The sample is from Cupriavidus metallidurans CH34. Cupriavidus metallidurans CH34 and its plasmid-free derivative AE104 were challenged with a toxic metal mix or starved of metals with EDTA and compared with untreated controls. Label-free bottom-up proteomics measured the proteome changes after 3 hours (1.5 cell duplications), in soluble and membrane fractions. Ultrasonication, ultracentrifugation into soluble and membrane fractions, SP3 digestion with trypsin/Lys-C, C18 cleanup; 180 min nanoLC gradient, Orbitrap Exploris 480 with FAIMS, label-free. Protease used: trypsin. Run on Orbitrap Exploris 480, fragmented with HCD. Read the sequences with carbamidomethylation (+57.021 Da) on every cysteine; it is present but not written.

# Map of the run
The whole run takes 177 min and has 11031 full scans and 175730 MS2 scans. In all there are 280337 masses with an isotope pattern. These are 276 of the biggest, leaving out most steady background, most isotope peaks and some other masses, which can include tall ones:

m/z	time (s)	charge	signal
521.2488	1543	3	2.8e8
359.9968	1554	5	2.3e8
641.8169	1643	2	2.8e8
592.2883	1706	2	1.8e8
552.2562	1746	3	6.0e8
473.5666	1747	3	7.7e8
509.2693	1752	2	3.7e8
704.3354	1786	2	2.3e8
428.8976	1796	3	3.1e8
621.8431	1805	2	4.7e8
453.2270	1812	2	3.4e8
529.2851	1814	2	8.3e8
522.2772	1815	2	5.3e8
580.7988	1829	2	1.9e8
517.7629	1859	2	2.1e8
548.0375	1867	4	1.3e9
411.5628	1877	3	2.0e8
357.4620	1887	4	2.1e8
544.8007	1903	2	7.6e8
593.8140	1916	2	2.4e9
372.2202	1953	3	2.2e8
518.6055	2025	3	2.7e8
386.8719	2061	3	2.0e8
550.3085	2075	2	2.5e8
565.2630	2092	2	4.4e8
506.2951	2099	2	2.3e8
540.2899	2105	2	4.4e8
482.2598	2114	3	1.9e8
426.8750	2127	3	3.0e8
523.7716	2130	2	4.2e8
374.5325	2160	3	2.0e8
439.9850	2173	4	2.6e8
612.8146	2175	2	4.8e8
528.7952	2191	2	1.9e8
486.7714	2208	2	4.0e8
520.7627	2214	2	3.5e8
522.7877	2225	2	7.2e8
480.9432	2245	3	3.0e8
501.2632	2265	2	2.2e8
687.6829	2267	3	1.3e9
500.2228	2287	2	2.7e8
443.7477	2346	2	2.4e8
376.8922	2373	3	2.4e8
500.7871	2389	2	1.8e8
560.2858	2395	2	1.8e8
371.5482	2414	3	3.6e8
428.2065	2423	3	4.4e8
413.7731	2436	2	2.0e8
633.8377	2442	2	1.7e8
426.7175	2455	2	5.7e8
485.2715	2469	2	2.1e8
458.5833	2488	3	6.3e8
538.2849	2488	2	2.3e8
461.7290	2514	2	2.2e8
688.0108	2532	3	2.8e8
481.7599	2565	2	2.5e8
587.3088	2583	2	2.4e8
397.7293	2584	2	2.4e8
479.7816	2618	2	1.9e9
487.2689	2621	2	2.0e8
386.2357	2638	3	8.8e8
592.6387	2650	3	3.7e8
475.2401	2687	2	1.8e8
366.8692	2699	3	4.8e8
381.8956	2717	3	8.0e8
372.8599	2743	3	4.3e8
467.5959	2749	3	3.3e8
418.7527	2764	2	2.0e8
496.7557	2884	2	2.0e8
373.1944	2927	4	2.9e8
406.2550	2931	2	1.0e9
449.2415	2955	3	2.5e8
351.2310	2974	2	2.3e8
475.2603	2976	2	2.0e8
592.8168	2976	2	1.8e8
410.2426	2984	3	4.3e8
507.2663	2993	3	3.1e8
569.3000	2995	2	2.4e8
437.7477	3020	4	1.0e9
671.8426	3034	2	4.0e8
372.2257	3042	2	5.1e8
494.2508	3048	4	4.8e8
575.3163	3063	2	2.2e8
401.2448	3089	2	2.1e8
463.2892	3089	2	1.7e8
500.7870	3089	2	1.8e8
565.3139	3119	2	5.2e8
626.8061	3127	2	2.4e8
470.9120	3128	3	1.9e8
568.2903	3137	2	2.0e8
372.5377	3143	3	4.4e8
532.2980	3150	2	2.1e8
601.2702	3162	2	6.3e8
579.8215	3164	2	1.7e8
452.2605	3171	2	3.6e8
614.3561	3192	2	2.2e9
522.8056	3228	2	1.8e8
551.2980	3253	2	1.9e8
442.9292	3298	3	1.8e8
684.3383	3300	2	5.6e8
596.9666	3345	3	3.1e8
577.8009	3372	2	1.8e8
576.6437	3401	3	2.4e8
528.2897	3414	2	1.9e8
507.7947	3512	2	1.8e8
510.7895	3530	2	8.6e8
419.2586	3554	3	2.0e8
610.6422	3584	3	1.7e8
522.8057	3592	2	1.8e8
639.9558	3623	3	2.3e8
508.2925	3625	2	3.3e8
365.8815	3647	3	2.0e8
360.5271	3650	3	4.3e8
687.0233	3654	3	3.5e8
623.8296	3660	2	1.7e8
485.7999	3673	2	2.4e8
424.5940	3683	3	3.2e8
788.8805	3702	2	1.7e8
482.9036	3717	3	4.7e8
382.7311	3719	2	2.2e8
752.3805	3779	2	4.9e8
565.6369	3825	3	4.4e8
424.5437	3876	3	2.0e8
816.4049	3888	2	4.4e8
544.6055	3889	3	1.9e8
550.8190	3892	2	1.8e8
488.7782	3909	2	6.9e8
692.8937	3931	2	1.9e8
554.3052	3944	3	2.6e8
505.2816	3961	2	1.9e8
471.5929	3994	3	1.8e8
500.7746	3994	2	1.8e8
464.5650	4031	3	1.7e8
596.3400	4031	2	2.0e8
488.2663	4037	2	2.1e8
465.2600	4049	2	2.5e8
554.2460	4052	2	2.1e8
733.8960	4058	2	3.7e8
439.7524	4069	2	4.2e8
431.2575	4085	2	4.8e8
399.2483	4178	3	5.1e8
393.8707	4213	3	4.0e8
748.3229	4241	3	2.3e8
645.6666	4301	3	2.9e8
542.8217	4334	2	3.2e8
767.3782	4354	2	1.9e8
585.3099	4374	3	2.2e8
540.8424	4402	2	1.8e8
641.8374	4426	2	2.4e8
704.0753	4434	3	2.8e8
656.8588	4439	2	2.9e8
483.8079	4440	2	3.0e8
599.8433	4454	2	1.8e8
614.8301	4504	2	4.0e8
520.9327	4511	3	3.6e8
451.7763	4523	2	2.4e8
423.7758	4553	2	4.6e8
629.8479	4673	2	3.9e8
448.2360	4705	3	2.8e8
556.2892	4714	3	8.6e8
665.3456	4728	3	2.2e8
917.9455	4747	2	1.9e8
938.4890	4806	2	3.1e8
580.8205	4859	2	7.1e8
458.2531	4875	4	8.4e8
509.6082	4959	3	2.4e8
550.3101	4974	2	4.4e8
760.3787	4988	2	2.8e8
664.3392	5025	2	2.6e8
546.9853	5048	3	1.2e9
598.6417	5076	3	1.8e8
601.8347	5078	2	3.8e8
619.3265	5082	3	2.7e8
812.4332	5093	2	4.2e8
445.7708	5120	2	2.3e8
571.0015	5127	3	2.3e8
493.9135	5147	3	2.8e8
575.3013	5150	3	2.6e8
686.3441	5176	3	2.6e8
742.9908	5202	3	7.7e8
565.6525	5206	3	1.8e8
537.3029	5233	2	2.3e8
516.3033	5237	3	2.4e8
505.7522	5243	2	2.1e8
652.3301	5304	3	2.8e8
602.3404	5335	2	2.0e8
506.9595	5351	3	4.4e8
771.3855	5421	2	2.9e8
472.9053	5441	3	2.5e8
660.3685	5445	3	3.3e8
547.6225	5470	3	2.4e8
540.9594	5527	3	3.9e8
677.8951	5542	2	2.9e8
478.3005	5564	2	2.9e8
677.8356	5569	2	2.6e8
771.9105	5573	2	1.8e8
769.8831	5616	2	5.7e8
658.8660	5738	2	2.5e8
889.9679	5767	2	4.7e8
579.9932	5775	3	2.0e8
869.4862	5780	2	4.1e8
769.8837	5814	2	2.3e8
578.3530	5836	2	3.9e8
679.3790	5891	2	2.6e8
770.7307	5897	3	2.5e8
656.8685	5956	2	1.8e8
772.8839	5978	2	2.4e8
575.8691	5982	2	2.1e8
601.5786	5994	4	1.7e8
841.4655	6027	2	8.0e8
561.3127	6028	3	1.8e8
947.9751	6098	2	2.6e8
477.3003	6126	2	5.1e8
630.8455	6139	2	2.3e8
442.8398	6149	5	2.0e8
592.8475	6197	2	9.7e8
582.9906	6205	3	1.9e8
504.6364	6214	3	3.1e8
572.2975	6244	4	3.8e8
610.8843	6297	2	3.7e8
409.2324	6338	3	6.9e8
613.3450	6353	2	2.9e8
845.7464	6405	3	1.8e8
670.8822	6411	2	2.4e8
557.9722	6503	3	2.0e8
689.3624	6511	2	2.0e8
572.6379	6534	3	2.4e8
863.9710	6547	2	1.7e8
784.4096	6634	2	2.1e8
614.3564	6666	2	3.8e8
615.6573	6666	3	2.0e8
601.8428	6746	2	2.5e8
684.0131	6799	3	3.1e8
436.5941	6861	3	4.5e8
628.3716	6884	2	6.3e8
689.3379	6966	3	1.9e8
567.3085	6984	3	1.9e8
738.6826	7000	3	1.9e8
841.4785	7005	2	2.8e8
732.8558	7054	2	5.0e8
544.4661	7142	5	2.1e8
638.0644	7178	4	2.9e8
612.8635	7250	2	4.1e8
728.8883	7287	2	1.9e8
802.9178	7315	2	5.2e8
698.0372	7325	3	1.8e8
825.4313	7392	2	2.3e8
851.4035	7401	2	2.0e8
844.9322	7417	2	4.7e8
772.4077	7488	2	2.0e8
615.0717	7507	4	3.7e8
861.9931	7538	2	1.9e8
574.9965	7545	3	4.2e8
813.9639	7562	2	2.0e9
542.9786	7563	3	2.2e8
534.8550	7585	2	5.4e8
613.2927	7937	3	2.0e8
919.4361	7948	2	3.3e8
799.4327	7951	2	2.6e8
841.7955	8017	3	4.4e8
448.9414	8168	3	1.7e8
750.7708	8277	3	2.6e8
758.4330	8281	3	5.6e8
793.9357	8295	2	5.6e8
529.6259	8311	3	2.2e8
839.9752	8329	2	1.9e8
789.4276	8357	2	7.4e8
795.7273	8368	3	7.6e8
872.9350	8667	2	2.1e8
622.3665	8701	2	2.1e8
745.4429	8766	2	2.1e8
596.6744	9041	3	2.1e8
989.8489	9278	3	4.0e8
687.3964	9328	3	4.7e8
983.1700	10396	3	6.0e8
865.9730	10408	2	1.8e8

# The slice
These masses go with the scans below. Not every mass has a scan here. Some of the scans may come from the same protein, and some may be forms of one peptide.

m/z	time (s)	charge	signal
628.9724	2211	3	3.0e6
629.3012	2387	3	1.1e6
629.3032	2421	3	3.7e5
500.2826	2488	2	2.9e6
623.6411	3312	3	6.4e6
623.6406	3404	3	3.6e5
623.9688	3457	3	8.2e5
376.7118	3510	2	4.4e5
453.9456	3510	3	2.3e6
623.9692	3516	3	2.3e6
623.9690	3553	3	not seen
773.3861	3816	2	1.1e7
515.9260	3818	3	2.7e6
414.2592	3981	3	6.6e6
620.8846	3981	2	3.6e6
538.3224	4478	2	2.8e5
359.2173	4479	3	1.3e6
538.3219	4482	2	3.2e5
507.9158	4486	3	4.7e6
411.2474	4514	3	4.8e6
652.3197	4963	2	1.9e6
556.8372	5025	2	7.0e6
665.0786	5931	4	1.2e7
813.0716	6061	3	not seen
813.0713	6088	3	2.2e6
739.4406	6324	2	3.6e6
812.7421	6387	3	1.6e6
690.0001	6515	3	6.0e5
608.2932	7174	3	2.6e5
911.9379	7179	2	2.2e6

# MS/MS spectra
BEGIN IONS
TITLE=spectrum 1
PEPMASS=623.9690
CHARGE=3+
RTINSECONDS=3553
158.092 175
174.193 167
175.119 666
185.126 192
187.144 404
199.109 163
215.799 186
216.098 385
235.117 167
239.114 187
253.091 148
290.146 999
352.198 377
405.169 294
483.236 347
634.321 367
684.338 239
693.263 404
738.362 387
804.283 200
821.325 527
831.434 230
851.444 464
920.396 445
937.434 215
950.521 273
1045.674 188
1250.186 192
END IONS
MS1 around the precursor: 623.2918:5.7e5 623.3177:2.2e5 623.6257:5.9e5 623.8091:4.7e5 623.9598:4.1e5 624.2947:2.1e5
Sequence: ITHMPTGIVVQCQN(deam)DR, probability 0.99
Assignments: 175.119 [y(1)], 290.146 [y(2)], 405.169 [y(3)], 693.263 [y(5)], 821.325 [y(6)], 920.396 [y(7)], 352.198 [b(3)], 483.236 [b(4)], 738.362 [b(7)], 851.444 [b(8)], 950.521 [b(9)], 158.092 [y(1)-NH3], 804.283 [y(6)-NH3], 187.144 [a(2)], 199.109 [int(PT)], 239.114 [int(TH)]

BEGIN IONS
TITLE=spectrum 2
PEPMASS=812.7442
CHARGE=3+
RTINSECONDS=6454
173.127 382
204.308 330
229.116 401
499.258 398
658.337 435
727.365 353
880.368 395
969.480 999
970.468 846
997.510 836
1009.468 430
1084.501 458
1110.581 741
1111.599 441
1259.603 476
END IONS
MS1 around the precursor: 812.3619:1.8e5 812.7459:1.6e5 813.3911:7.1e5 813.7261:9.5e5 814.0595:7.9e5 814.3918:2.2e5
Sequence: VNRLDEVNGLLEDPDVWNNPK, probability 0.90
Assignments: 658.337 [y(5)], 969.480 [y(8)], 1084.501 [y(9)], 727.365 [b(6)], 997.510 [b(9)], 499.258 [b(9) 2+], 1110.581 [b(10)], 229.116 [int(LD)]

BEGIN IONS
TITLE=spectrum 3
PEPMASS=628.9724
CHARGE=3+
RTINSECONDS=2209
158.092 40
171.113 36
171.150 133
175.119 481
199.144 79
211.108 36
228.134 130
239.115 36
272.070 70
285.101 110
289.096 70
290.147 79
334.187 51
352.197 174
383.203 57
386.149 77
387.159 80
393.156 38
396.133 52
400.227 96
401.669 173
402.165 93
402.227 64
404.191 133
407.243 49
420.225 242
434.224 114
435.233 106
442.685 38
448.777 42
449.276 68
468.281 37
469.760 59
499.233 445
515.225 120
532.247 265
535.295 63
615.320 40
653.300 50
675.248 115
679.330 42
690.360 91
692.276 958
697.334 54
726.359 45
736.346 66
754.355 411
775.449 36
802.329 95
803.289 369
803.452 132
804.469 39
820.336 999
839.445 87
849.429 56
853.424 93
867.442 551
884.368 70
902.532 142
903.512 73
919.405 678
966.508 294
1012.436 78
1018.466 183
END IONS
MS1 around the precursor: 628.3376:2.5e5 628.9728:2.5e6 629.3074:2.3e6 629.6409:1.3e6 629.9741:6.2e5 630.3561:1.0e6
Compared with scan 1, the neutral mass is about 15.01 Da heavier. Recurring here: scan 1's b(3), y(1) and y(2).
Sequence: ITHM(ox)PTGIVVQCQNDR, probability 0.99
Assignments: 175.119 [y(1)], 290.147 [y(2)], 404.191 [y(3)], 532.247 [y(4)], 692.276 [y(5)], 820.336 [y(6)], 919.405 [y(7)], 1018.466 [y(8)], 352.197 [b(3)], 499.233 [b(4)], 697.334 [b(6)], 754.355 [b(7)], 867.442 [b(8)], 434.224 [b(8) 2+], 966.508 [b(9)], 158.092 [y(1)-NH3], 387.159 [y(3)-NH3], 515.225 [y(4)-NH3], 675.248 [y(5)-NH3], 802.329 [y(6)-H2O], 401.669 [y(6)-H2O 2+], 334.187 [b(3)-H2O], 435.233 [b(4)-CH4SO], 690.360 [b(7)-CH4SO], 736.346 [b(7)-H2O], 849.429 [b(8)-H2O], 726.359 [a(7)], 839.445 [a(8)], 171.113 [int(GI)], 171.150 [int(VV-CO)], 199.144 [int(VV)], 228.134 [int(VQ)], 239.115 [int(TH)], 285.101 [int(HM(ox))], 289.096 [int(QC)], 386.149 [int(THM(ox))], 468.281 [int(PTGIV)]

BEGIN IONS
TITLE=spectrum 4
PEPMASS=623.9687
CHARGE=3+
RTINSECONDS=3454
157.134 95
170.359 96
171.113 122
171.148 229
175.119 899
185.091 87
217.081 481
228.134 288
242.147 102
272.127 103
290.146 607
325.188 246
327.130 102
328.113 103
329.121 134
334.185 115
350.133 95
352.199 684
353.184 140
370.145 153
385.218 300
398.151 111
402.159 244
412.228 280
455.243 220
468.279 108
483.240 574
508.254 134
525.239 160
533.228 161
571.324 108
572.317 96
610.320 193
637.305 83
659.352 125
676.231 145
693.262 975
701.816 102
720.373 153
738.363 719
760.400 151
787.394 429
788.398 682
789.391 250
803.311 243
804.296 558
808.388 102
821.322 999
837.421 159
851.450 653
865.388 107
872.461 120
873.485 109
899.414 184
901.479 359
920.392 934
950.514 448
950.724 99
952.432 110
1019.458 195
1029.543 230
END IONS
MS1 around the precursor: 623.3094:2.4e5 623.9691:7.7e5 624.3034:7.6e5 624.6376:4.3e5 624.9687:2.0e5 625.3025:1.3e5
Same precursor as scan 1, but 2 min earlier. The peaks in common include that scan's b(7), b(8), b(9), y(1), y(2), y(5), y(6) and y(7).
Sequence: ITHMPTGIVVQCQN(deam)DR, probability 0.98
Assignments: 175.119 [y(1)], 290.146 [y(2)], 533.228 [y(4)], 693.262 [y(5)], 821.322 [y(6)], 920.392 [y(7)], 1019.458 [y(8)], 352.199 [b(3)], 483.240 [b(4)], 738.363 [b(7)], 851.450 [b(8)], 950.514 [b(9)], 676.231 [y(5)-NH3], 803.311 [y(6)-H2O], 804.296 [y(6)-NH3], 402.159 [y(6)-H2O 2+], 334.185 [b(3)-H2O], 455.243 [a(4)], 171.113 [int(GI)], 228.134 [int(VQ)], 468.279 [int(PTGIV)]

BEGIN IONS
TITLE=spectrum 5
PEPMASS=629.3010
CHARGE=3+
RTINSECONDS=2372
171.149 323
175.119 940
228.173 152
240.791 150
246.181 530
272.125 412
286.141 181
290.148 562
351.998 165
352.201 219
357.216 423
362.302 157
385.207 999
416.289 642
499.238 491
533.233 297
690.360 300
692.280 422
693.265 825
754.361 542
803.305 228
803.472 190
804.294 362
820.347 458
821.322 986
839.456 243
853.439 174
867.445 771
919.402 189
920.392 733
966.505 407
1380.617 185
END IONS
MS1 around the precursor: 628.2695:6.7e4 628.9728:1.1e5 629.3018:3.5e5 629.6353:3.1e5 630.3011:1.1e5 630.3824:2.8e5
Against scan 3, this peptide measures about 0.99 Da heavier. Recurring here: that scan's b(3), b(4), b(7), b(8), b(9), y(1) and y(2). Moved by the same mass: scan 3's y(4) to 533.233, y(5) to 693.265, y(6) to 821.322, y(7) to 920.392.
Sequence: ITHM(ox)PTGIVVQCQN(deam)DR, probability 0.98
Assignments: 175.119 [y(1)], 290.148 [y(2)], 533.233 [y(4)], 693.265 [y(5)], 821.322 [y(6)], 920.392 [y(7)], 352.201 [b(3)], 499.238 [b(4)], 754.361 [b(7)], 867.445 [b(8)], 966.505 [b(9)], 803.305 [y(6)-H2O], 804.294 [y(6)-NH3], 690.360 [b(7)-CH4SO]

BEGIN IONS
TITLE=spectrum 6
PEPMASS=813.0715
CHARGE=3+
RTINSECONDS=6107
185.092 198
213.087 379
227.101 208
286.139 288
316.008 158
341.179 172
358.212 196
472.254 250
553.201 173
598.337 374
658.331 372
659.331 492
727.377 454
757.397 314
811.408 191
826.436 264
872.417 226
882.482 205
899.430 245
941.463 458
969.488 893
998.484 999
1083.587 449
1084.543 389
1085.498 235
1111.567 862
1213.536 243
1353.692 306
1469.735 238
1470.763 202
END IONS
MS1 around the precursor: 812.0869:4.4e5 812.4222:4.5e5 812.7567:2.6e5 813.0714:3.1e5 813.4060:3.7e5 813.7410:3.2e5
Compared with scan 2, this peptide measures about 0.98 Da heavier. Shared peaks include that scan's b(6), y(5) and y(8). Shifted by that mass: scan 2's b(9) to 998.484, b(10) to 1111.567.
Sequence: VNRLDEVN(deam)GLLEDPDVWNNPK, probability 0.99
Assignments: 358.212 [y(3)], 472.254 [y(4)], 658.331 [y(5)], 757.397 [y(6)], 872.417 [y(7)], 969.488 [y(8)], 1213.536 [y(10)], 598.337 [b(5)], 727.377 [b(6)], 826.436 [b(7)], 941.463 [b(8)], 998.484 [b(9)], 1111.567 [b(10)], 1353.692 [b(12)], 341.179 [y(3)-NH3], 185.092 [int(DP-CO)], 213.087 [int(DP)], 286.139 [int(N(deam)GL)]

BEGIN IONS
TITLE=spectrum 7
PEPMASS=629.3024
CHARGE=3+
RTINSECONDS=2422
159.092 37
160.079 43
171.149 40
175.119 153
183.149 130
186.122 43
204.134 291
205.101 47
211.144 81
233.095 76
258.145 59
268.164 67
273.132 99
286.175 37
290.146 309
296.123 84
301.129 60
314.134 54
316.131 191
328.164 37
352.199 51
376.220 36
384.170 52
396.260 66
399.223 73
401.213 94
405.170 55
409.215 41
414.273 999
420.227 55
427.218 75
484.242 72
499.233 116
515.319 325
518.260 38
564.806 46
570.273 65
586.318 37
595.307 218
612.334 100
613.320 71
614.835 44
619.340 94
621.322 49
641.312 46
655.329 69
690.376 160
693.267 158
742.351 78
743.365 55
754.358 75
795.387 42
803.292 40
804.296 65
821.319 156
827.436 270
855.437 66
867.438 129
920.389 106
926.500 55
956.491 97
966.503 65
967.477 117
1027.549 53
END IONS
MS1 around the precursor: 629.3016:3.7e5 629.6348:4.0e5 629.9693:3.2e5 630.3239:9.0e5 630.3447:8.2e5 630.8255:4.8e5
Same precursor as scan 5. Recurring here: scan 5's b(7), b(8), b(9), y(1), y(2), y(5), y(6) and y(7).
Sequence: ITHM(ox)PTGIVVQCQN(deam)DR, probability 0.98
Assignments: 175.119 [y(1)], 290.146 [y(2)], 405.170 [y(3)], 693.267 [y(5)], 821.319 [y(6)], 920.389 [y(7)], 352.199 [b(3)], 499.233 [b(4)], 754.358 [b(7)], 867.438 [b(8)], 966.503 [b(9)], 804.296 [y(6)-NH3]

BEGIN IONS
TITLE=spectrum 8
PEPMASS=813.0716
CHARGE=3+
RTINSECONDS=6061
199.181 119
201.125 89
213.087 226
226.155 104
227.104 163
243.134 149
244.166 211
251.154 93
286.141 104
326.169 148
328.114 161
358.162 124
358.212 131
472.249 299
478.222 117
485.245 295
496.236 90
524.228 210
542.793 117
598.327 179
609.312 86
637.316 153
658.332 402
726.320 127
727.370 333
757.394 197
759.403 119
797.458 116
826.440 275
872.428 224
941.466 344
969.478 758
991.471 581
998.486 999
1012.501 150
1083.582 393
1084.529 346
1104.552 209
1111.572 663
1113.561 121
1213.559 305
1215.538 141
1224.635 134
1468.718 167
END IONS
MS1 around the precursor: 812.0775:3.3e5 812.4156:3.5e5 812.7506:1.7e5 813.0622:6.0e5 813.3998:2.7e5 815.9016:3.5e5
Same precursor as scan 6. Recurring here: that scan's b(10), y(3), y(4), y(5), y(6), y(7), y(8) and y(10).
Sequence: VNRLDEVN(deam)GLLEDPDVWNNPK, probability 0.99
Assignments: 244.166 [y(2)], 358.212 [y(3)], 472.249 [y(4)], 658.332 [y(5)], 757.394 [y(6)], 872.428 [y(7)], 969.478 [y(8)], 485.245 [y(8) 2+], 1213.559 [y(10)], 598.327 [b(5)], 727.370 [b(6)], 826.440 [b(7)], 941.466 [b(8)], 998.486 [b(9)], 1111.572 [b(10)], 1224.635 [b(11)], 1468.718 [b(13)], 226.155 [y(2)-H2O], 1083.582 [a(10)], 213.087 [int(DP)], 243.134 [int(LE)], 286.141 [int(N(deam)GL)], 328.114 [int(DPD)], 358.162 [int(LDE)], 726.320 [int(PDVWNN)]

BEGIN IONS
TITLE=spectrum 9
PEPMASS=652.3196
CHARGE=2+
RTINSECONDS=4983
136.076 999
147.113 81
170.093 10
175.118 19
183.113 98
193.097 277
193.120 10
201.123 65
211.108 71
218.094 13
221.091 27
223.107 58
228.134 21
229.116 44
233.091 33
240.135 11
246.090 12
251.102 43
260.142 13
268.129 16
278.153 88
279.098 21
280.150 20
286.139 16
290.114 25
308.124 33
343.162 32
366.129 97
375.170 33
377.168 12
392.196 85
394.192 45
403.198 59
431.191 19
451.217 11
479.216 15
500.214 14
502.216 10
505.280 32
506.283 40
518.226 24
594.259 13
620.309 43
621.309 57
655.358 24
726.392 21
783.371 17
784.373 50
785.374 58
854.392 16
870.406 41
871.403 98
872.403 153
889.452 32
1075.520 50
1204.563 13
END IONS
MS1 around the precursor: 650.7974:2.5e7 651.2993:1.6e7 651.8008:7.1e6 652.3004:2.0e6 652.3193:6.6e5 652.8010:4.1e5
Sequence: VEGEYAFGYLR, probability 0.99
Assignments: 175.118 [y(1)], 655.358 [y(5)], 726.392 [y(6)], 889.452 [y(7)], 1075.520 [y(9)], 1204.563 [y(10)], 229.116 [b(2)], 286.139 [b(3)], 211.108 [b(2)-H2O], 268.129 [b(3)-H2O], 201.123 [a(2)], 193.097 [int(GY-CO)], 221.091 [int(GY)], 136.076 [Imm-Y]

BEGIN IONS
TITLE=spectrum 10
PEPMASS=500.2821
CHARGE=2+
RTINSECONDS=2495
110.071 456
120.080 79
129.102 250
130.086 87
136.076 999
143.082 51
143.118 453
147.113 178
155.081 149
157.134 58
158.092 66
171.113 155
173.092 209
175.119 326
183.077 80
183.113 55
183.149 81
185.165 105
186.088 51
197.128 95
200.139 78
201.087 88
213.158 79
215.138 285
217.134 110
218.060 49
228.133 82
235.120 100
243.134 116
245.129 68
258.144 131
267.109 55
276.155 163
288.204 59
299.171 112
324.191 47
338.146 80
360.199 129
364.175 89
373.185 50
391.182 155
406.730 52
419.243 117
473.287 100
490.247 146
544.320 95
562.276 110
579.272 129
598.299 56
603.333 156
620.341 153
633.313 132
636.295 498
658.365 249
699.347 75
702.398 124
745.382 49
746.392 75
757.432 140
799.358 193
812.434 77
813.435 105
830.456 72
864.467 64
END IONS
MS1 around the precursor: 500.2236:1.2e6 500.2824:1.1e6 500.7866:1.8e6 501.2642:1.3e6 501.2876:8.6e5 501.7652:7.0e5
Sequence: ELVNAIGQR, probability 0.95
Assignments: 175.119 [y(1)], 360.199 [y(3)], 473.287 [y(4)], 544.320 [y(5)], 658.365 [y(6)], 757.432 [y(7)], 243.134 [b(2)], 158.092 [y(1)-NH3], 324.191 [b(3)-H2O], 215.138 [a(2)]
Probably mixed in: EAYGCMIR/2 at m/z 500.22, with 201.087 [b(2)], 288.204 [y(2)], 419.243 [y(3)], 579.272 [y(4)], 636.295 [y(5)], 799.358 [y(6)]

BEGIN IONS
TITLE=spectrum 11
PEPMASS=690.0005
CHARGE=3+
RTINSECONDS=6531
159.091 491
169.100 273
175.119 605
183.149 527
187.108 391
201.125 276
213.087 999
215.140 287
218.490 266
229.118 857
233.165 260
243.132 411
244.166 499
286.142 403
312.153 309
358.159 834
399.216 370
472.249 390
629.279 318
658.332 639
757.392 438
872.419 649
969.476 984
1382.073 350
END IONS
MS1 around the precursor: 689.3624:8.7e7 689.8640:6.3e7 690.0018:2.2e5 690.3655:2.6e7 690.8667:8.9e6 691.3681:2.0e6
Compared with scan 6, this peptide measures about 369.21 Da lighter. Shared peaks include scan 6's y(4), y(5), y(6), y(7) and y(8). Moved by the same mass: that scan's b(5) to 229.118 (b(2) here), b(6) to 358.159 (b(3) here), b(9) to 629.279 (b(6) here).
Sequence: LDEVN(deam)GLLEDPDVWNNPK, probability 0.90
Assignments: 244.166 [y(2)], 472.249 [y(4)], 658.332 [y(5)], 757.392 [y(6)], 872.419 [y(7)], 969.476 [y(8)], 229.118 [b(2)], 358.159 [b(3)], 629.279 [b(6)], 201.125 [a(2)], 213.087 [int(DP)], 215.140 [int(LE-CO)], 243.132 [int(LE)], 286.142 [int(N(deam)GL)], 312.153 [int(PDV)], 159.091 [Imm-W]

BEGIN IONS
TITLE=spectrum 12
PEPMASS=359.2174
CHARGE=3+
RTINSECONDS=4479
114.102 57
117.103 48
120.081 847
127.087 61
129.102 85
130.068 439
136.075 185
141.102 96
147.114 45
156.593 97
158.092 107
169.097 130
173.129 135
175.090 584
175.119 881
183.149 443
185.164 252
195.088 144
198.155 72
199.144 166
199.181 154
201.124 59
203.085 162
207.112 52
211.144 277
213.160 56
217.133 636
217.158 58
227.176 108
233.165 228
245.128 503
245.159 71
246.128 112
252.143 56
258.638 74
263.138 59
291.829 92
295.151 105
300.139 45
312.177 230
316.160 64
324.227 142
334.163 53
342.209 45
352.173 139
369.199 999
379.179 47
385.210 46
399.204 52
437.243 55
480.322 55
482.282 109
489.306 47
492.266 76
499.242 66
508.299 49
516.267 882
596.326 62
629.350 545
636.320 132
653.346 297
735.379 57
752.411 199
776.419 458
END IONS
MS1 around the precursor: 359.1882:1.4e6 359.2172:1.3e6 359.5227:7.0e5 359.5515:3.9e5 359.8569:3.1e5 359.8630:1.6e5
Sequence: PLLVGNIGHR, probability 0.99
Assignments: 175.119 [y(1)], 312.177 [y(2)], 156.593 [y(2) 2+], 369.199 [y(3)], 482.282 [y(4)], 596.326 [y(5)], 653.346 [y(6)], 752.411 [y(7)], 211.144 [b(2)], 324.227 [b(3)], 158.092 [y(1)-NH3], 295.151 [y(2)-NH3], 352.173 [y(3)-NH3], 636.320 [y(6)-NH3], 183.149 [a(2)]

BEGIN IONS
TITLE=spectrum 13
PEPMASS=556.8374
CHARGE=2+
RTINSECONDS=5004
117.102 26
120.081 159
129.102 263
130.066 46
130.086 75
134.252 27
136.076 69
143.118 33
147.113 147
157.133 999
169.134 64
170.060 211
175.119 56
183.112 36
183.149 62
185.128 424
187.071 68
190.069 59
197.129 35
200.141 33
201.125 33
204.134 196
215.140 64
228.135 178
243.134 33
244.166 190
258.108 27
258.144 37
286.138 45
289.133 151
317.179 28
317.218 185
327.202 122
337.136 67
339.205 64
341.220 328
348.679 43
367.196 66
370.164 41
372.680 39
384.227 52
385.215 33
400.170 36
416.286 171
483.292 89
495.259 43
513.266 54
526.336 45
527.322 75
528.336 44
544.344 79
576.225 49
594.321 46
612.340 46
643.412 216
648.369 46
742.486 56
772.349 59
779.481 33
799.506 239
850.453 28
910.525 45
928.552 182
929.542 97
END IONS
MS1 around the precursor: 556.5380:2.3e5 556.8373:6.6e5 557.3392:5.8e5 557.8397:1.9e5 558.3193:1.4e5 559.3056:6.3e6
Sequence: ALEGVVQVLGK, probability 0.99
Assignments: 147.113 [y(1)], 204.134 [y(2)], 317.218 [y(3)], 416.286 [y(4)], 544.344 [y(5)], 643.412 [y(6)], 742.486 [y(7)], 799.506 [y(8)], 928.552 [y(9)], 185.128 [b(2)], 129.102 [y(1)-H2O], 130.086 [y(1)-NH3], 527.322 [y(5)-NH3], 910.525 [y(9)-H2O], 157.133 [a(2)], 187.071 [int(EG)], 200.141 [int(VQ-CO)], 215.140 [int(LE-CO)], 228.135 [int(VQ)], 243.134 [int(LE)], 286.138 [int(EGV)], 327.202 [int(VVQ)], 341.220 [int(QVL)], 384.227 [int(GVVQ)]

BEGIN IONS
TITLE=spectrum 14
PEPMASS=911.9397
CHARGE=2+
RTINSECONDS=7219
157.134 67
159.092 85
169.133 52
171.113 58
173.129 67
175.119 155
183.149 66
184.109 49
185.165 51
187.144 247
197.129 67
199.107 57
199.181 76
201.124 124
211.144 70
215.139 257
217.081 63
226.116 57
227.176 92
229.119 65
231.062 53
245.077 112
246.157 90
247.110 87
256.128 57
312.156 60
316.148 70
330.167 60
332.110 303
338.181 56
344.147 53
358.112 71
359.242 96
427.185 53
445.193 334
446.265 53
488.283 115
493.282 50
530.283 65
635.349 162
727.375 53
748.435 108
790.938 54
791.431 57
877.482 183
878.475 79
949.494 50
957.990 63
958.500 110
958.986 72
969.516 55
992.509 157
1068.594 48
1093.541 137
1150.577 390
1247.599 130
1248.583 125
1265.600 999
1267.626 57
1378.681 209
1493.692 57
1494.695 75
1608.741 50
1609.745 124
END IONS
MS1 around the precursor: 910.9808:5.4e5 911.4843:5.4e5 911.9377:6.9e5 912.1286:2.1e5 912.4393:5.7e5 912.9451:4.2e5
Sequence: LTDDLN(deam)GTDELFELAR, probability 0.99
Assignments: 175.119 [y(1)], 246.157 [y(2)], 359.242 [y(3)], 488.283 [y(4)], 635.349 [y(5)], 748.435 [y(6)], 877.482 [y(7)], 992.509 [y(8)], 1093.541 [y(9)], 1150.577 [y(10)], 1265.600 [y(11)], 1378.681 [y(12)], 1608.741 [y(14)], 215.139 [b(2)], 330.167 [b(3)], 445.193 [b(4)], 1247.599 [y(11)-H2O], 1248.583 [y(11)-NH3], 197.129 [b(2)-H2O], 312.156 [b(3)-H2O], 427.185 [b(4)-H2O], 187.144 [a(2)], 201.124 [int(DL-CO)], 217.081 [int(TD)], 229.119 [int(DL)], 231.062 [int(DD)], 245.077 [int(DE)], 332.110 [int(TDD)], 344.147 [int(DDL)]

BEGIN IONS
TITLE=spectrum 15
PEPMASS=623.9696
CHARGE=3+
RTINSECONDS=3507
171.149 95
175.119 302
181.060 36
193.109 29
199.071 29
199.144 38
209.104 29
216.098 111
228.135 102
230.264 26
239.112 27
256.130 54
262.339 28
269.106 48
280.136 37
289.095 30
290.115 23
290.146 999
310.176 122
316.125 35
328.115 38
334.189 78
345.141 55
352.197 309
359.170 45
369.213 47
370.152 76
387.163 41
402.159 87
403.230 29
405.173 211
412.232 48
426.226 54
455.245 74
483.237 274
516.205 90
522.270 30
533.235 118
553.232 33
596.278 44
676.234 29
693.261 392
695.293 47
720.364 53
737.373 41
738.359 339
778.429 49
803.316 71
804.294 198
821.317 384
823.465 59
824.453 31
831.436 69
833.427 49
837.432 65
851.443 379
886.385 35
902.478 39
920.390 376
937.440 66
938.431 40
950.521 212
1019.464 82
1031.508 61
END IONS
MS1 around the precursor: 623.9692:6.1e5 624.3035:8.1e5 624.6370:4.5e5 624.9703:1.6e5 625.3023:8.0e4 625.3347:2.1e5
Same precursor as scan 1. Shared peaks include that scan's b(8), b(9), y(1), y(2), y(3), y(5), y(6) and y(7).
Sequence: ITHMPTGIVVQCQN(deam)DR, probability 0.99
Assignments: 175.119 [y(1)], 290.146 [y(2)], 405.173 [y(3)], 533.235 [y(4)], 693.261 [y(5)], 821.317 [y(6)], 920.390 [y(7)], 1019.464 [y(8)], 352.197 [b(3)], 483.237 [b(4)], 738.359 [b(7)], 851.443 [b(8)], 426.226 [b(8) 2+], 950.521 [b(9)], 387.163 [y(3)-H2O], 516.205 [y(4)-NH3], 676.234 [y(5)-NH3], 803.316 [y(6)-H2O], 804.294 [y(6)-NH3], 402.159 [y(6)-H2O 2+], 334.189 [b(3)-H2O], 833.427 [b(8)-H2O], 455.245 [a(4)], 171.149 [int(VV-CO)], 199.144 [int(VV)], 228.135 [int(VQ)], 239.112 [int(TH)], 256.130 [int(PTG)], 269.106 [int(HM)], 289.095 [int(QC)], 369.213 [int(PTGI)], 370.152 [int(THM)]

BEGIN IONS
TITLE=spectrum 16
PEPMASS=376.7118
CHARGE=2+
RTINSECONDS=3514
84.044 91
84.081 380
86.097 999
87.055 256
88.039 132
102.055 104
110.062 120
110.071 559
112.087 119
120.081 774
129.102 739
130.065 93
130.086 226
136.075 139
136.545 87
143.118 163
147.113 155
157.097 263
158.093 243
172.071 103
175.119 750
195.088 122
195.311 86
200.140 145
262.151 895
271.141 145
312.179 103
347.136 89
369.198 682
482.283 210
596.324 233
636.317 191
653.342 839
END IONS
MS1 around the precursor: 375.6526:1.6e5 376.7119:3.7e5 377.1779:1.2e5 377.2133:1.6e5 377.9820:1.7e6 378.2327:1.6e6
Relative to scan 12, this peptide measures about 323.22 Da lighter. Shared peaks include scan 12's y(1), y(2), y(3), y(4), y(5) and y(6).
Sequence: VGNIGHR, probability 0.99
Assignments: 175.119 [y(1)], 312.179 [y(2)], 369.198 [y(3)], 482.283 [y(4)], 596.324 [y(5)], 653.342 [y(6)], 157.097 [b(2)], 271.141 [b(3)], 158.093 [y(1)-NH3], 636.317 [y(6)-NH3], 129.102 [a(2)], 172.071 [int(GN)], 195.088 [int(GH)], 86.097 [Imm-L/I], 87.055 [Imm-N], 110.071 [Imm-H], 112.087 [Imm-R-NH3]

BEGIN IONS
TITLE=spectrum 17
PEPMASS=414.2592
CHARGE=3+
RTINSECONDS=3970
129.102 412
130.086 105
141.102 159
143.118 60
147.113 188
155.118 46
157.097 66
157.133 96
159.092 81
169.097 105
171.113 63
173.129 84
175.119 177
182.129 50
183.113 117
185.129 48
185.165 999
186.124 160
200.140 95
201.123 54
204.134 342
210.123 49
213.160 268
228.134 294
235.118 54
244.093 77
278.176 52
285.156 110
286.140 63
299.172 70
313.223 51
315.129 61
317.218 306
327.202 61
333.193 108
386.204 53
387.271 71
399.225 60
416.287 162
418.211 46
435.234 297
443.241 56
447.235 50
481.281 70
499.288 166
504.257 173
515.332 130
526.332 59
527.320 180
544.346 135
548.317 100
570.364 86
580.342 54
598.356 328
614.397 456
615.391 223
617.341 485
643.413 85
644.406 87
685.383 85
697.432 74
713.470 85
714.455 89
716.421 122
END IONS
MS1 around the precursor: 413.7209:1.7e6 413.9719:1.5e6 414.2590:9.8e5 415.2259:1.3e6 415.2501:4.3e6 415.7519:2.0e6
Compared with scan 13, the neutral mass is about 128.10 Da heavier. Recurring here: scan 13's y(1), y(2), y(3), y(4), y(5) and y(6). Moved by the same mass: scan 13's b(2) to 313.223 (b(3) here).
Sequence: KALEGVVQVLGK, probability 0.99
Assignments: 147.113 [y(1)], 204.134 [y(2)], 317.218 [y(3)], 416.287 [y(4)], 544.346 [y(5)], 643.413 [y(6)], 200.140 [b(2)], 313.223 [b(3)], 499.288 [b(5)], 598.356 [b(6)], 129.102 [y(1)-H2O], 130.086 [y(1)-NH3], 186.124 [y(2)-H2O], 527.320 [y(5)-NH3], 182.129 [b(2)-H2O], 183.113 [b(2)-NH3], 481.281 [b(5)-H2O], 580.342 [b(6)-H2O], 570.364 [a(6)], 286.140 [int(EGV)], 327.202 [int(VVQ)], 399.225 [int(LEGV)]

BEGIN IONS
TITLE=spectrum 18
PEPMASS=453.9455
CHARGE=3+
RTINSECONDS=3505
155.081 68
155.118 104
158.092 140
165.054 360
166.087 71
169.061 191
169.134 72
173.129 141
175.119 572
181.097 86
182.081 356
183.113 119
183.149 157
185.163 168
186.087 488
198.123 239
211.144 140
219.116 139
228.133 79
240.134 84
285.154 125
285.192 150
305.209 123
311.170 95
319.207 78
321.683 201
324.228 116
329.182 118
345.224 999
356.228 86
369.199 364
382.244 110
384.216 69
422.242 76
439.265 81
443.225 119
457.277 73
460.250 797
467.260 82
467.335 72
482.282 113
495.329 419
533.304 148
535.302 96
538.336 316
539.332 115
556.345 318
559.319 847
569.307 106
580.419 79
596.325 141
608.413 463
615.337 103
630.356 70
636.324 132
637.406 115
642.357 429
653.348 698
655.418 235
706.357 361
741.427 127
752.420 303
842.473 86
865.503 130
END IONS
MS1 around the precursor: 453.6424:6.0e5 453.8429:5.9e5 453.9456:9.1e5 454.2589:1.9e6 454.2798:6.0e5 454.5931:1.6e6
Against scan 12, this peptide measures about 284.18 Da heavier. Shared peaks include that scan's y(1), y(3), y(4), y(5), y(6) and y(7). Shifted by that mass: scan 12's b(2) to 495.329 (b(5) here), b(3) to 608.413 (b(6) here).
Sequence: KGVPLLVGNIGHR, probability 0.99
Assignments: 175.119 [y(1)], 369.199 [y(3)], 482.282 [y(4)], 596.325 [y(5)], 653.348 [y(6)], 752.420 [y(7)], 865.503 [y(8)], 285.192 [b(3)], 382.244 [b(4)], 495.329 [b(5)], 608.413 [b(6)], 158.092 [y(1)-NH3], 636.324 [y(6)-NH3], 183.113 [b(4)-NH3 2+], 467.335 [a(5)], 580.419 [a(6)], 285.154 [int(GNI)], 324.228 [int(PLL)]

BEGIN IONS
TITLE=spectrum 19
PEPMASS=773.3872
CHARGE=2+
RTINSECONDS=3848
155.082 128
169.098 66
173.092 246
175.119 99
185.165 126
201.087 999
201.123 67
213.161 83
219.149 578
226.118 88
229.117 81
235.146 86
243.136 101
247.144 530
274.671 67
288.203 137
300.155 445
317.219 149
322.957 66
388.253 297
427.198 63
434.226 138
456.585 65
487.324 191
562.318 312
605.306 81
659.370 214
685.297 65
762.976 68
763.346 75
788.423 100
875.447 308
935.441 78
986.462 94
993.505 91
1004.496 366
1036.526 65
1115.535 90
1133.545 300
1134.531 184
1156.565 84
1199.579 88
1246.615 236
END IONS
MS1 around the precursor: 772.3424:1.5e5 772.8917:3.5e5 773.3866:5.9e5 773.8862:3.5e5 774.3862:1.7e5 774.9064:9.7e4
Sequence: AEVLEESEGDVAGIK, probability 0.99
Assignments: 317.219 [y(3)], 388.253 [y(4)], 487.324 [y(5)], 659.370 [y(7)], 788.423 [y(8)], 875.447 [y(9)], 1004.496 [y(10)], 1133.545 [y(11)], 1246.615 [y(12)], 201.087 [b(2)], 300.155 [b(3)], 1115.535 [y(11)-H2O], 173.092 [a(2)], 185.165 [int(VL-CO)], 201.123 [int(EV-CO)], 213.161 [int(VL)], 229.117 [int(EV)], 243.136 [int(LE)]

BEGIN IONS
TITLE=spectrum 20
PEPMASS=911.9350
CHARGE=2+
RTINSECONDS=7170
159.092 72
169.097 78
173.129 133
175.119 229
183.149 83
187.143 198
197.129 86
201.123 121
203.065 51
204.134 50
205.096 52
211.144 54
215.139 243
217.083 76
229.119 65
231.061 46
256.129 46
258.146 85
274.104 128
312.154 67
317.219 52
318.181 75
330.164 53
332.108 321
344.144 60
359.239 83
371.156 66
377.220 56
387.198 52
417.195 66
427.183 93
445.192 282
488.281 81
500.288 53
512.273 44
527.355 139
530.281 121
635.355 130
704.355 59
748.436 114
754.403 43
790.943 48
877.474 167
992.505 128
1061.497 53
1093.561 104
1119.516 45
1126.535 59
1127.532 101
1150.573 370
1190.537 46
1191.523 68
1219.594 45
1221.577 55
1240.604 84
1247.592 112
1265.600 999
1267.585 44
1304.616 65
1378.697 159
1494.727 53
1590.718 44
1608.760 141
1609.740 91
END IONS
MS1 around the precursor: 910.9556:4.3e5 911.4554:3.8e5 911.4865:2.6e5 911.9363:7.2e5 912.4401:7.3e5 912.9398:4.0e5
The same precursor as scan 14. Recurring here: that scan's y(5), y(6), y(7), y(8), y(9), y(10), y(11) and y(12).
Sequence: LTDDLN(deam)GTDELFELAR, probability 0.99
Assignments: 175.119 [y(1)], 359.239 [y(3)], 488.281 [y(4)], 635.355 [y(5)], 748.436 [y(6)], 877.474 [y(7)], 992.505 [y(8)], 1093.561 [y(9)], 1150.573 [y(10)], 1265.600 [y(11)], 1378.697 [y(12)], 215.139 [b(2)], 330.164 [b(3)], 445.192 [b(4)], 1247.592 [y(11)-H2O], 1590.718 [y(14)-H2O], 197.129 [b(2)-H2O], 312.154 [b(3)-H2O], 427.183 [b(4)-H2O], 187.143 [a(2)], 417.195 [a(4)], 201.123 [int(DL-CO)], 203.065 [int(DD-CO)], 217.083 [int(TD)], 229.119 [int(DL)], 231.061 [int(DD)], 274.104 [int(N(deam)GT)], 332.108 [int(TDD)], 344.144 [int(DDL)]

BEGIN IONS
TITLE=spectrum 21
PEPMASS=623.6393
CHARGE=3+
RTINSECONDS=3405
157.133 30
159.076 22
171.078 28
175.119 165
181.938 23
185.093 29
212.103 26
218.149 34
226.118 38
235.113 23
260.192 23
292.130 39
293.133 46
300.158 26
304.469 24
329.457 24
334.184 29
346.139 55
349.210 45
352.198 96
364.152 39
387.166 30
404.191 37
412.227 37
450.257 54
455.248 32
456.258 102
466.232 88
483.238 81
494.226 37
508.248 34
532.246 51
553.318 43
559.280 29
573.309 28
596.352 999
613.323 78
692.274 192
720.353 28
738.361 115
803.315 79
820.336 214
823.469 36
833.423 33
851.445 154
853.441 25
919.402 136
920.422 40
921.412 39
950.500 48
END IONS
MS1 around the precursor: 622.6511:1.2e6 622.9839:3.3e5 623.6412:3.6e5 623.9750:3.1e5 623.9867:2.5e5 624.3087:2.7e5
Against scan 4, this peptide measures about 0.99 Da lighter. The peaks in common include that scan's b(3), b(4), b(7), b(8) and y(1). Shifted by that mass: that scan's y(4) to 532.246, y(5) to 692.274, y(6) to 820.336, y(7) to 919.402.
Sequence: ITHMPTGIVVQCQNDR, probability 0.99
Assignments: 175.119 [y(1)], 404.191 [y(3)], 532.246 [y(4)], 692.274 [y(5)], 820.336 [y(6)], 919.402 [y(7)], 352.198 [b(3)], 483.238 [b(4)], 738.361 [b(7)], 851.445 [b(8)], 387.166 [y(3)-NH3], 803.315 [y(6)-NH3], 334.184 [b(3)-H2O], 720.353 [b(7)-H2O]

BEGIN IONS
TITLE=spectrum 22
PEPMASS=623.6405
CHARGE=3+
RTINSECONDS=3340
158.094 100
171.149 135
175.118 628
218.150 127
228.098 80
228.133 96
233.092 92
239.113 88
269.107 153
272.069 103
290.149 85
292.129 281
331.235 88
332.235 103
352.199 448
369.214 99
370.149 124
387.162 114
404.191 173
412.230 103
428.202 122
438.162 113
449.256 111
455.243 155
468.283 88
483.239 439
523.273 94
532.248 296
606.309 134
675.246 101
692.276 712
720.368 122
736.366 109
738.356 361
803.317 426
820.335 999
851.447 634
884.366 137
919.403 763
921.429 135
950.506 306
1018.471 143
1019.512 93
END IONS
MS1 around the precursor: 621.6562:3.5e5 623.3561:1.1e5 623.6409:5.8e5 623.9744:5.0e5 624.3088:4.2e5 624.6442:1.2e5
The same precursor as scan 21. The peaks in common include scan 21's b(7), b(8), y(1), y(3), y(4), y(5), y(6) and y(7).
Sequence: ITHMPTGIVVQCQNDR, probability 0.99
Assignments: 175.118 [y(1)], 290.149 [y(2)], 404.191 [y(3)], 532.248 [y(4)], 692.276 [y(5)], 820.335 [y(6)], 919.403 [y(7)], 1018.471 [y(8)], 352.199 [b(3)], 483.239 [b(4)], 738.356 [b(7)], 851.447 [b(8)], 950.506 [b(9)], 158.094 [y(1)-NH3], 387.162 [y(3)-NH3], 675.246 [y(5)-NH3], 803.317 [y(6)-NH3], 455.243 [a(4)], 228.133 [int(VQ)], 239.113 [int(TH)], 269.107 [int(HM)], 369.214 [int(PTGI)], 468.283 [int(PTGIV)]

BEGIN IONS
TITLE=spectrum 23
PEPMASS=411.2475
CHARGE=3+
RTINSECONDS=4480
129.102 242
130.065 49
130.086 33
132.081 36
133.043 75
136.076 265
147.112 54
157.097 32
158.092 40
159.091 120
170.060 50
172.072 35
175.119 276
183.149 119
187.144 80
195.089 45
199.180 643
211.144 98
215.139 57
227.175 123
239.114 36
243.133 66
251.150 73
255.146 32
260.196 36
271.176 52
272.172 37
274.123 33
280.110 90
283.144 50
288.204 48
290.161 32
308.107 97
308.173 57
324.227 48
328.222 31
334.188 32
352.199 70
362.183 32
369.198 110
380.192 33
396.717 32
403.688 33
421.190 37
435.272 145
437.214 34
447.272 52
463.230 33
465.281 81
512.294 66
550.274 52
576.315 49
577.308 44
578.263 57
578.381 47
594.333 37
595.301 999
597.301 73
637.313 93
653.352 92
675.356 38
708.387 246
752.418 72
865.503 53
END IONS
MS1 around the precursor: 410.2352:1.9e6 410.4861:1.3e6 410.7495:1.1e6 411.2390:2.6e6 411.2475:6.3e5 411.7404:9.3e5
Against scan 18, the neutral mass is about 128.09 Da lighter. Recurring here: that scan's y(1), y(3), y(6), y(7) and y(8). Shifted by that mass: scan 18's b(3) to 157.097 (b(2) here).
Sequence: GVPLLVGNIGHR, probability 0.99
Assignments: 175.119 [y(1)], 369.198 [y(3)], 653.352 [y(6)], 752.418 [y(7)], 865.503 [y(8)], 157.097 [b(2)], 158.092 [y(1)-NH3], 129.102 [a(2)]

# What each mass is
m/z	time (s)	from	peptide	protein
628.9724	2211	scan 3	ITHM(ox)PTGIVVQCQNDR	prfB
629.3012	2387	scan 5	ITHM(ox)PTGIVVQCQN(deam)DR	prfB
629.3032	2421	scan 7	ITHM(ox)PTGIVVQCQN(deam)DR	prfB
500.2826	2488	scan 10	ELVNAIGQR	dfp
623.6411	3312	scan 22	ITHMPTGIVVQCQNDR	prfB
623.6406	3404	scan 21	ITHMPTGIVVQCQNDR	prfB
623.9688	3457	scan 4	ITHMPTGIVVQCQN(deam)DR	prfB
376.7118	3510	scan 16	VGNIGHR	dfp
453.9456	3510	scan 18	KGVPLLVGNIGHR	dfp
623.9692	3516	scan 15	ITHMPTGIVVQCQN(deam)DR	prfB
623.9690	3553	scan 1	ITHMPTGIVVQCQN(deam)DR	prfB
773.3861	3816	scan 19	AEVLEESEGDVAGIK	prfB
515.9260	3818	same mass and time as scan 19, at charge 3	AEVLEESEGDVAGIK	prfB
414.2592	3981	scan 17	KALEGVVQVLGK	prfB
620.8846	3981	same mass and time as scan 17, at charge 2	KALEGVVQVLGK	prfB
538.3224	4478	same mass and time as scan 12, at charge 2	PLLVGNIGHR	dfp
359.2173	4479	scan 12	PLLVGNIGHR	dfp
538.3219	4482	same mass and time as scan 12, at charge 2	PLLVGNIGHR	dfp
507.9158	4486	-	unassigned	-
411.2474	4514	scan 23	GVPLLVGNIGHR	dfp
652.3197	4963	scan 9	VEGEYAFGYLR	prfB
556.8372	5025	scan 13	ALEGVVQVLGK	prfB
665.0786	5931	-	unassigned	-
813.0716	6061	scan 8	VNRLDEVN(deam)GLLEDPDVWNNPK	prfB
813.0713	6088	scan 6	VNRLDEVN(deam)GLLEDPDVWNNPK	prfB
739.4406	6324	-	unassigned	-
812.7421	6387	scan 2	VNRLDEVNGLLEDPDVWNNPK	prfB
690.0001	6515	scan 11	LDEVN(deam)GLLEDPDVWNNPK	prfB
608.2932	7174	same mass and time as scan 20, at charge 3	LTDDLN(deam)GTDELFELAR	prfB
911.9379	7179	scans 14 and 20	LTDDLN(deam)GTDELFELAR	prfB

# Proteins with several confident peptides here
- Scans 1, 2, 3, 4, 5, 6, 7, 8, 9, 11, 13, 14, 15, 17, 19, 20, 21 and 22: 8 peptides of Peptide chain release factor 2 (prfB, Q1LPK4). These scans cover residues 23-43, 53-80, 155-169, 175-185 and 255-270 of its 357 residues.
- Scans 10, 12, 16, 18 and 23: 5 peptides of Coenzyme A biosynthesis bifunctional protein CoaBC (dfp, Q1LJB6). These scans cover residues 342-354 and 385-393 of its 399 residues.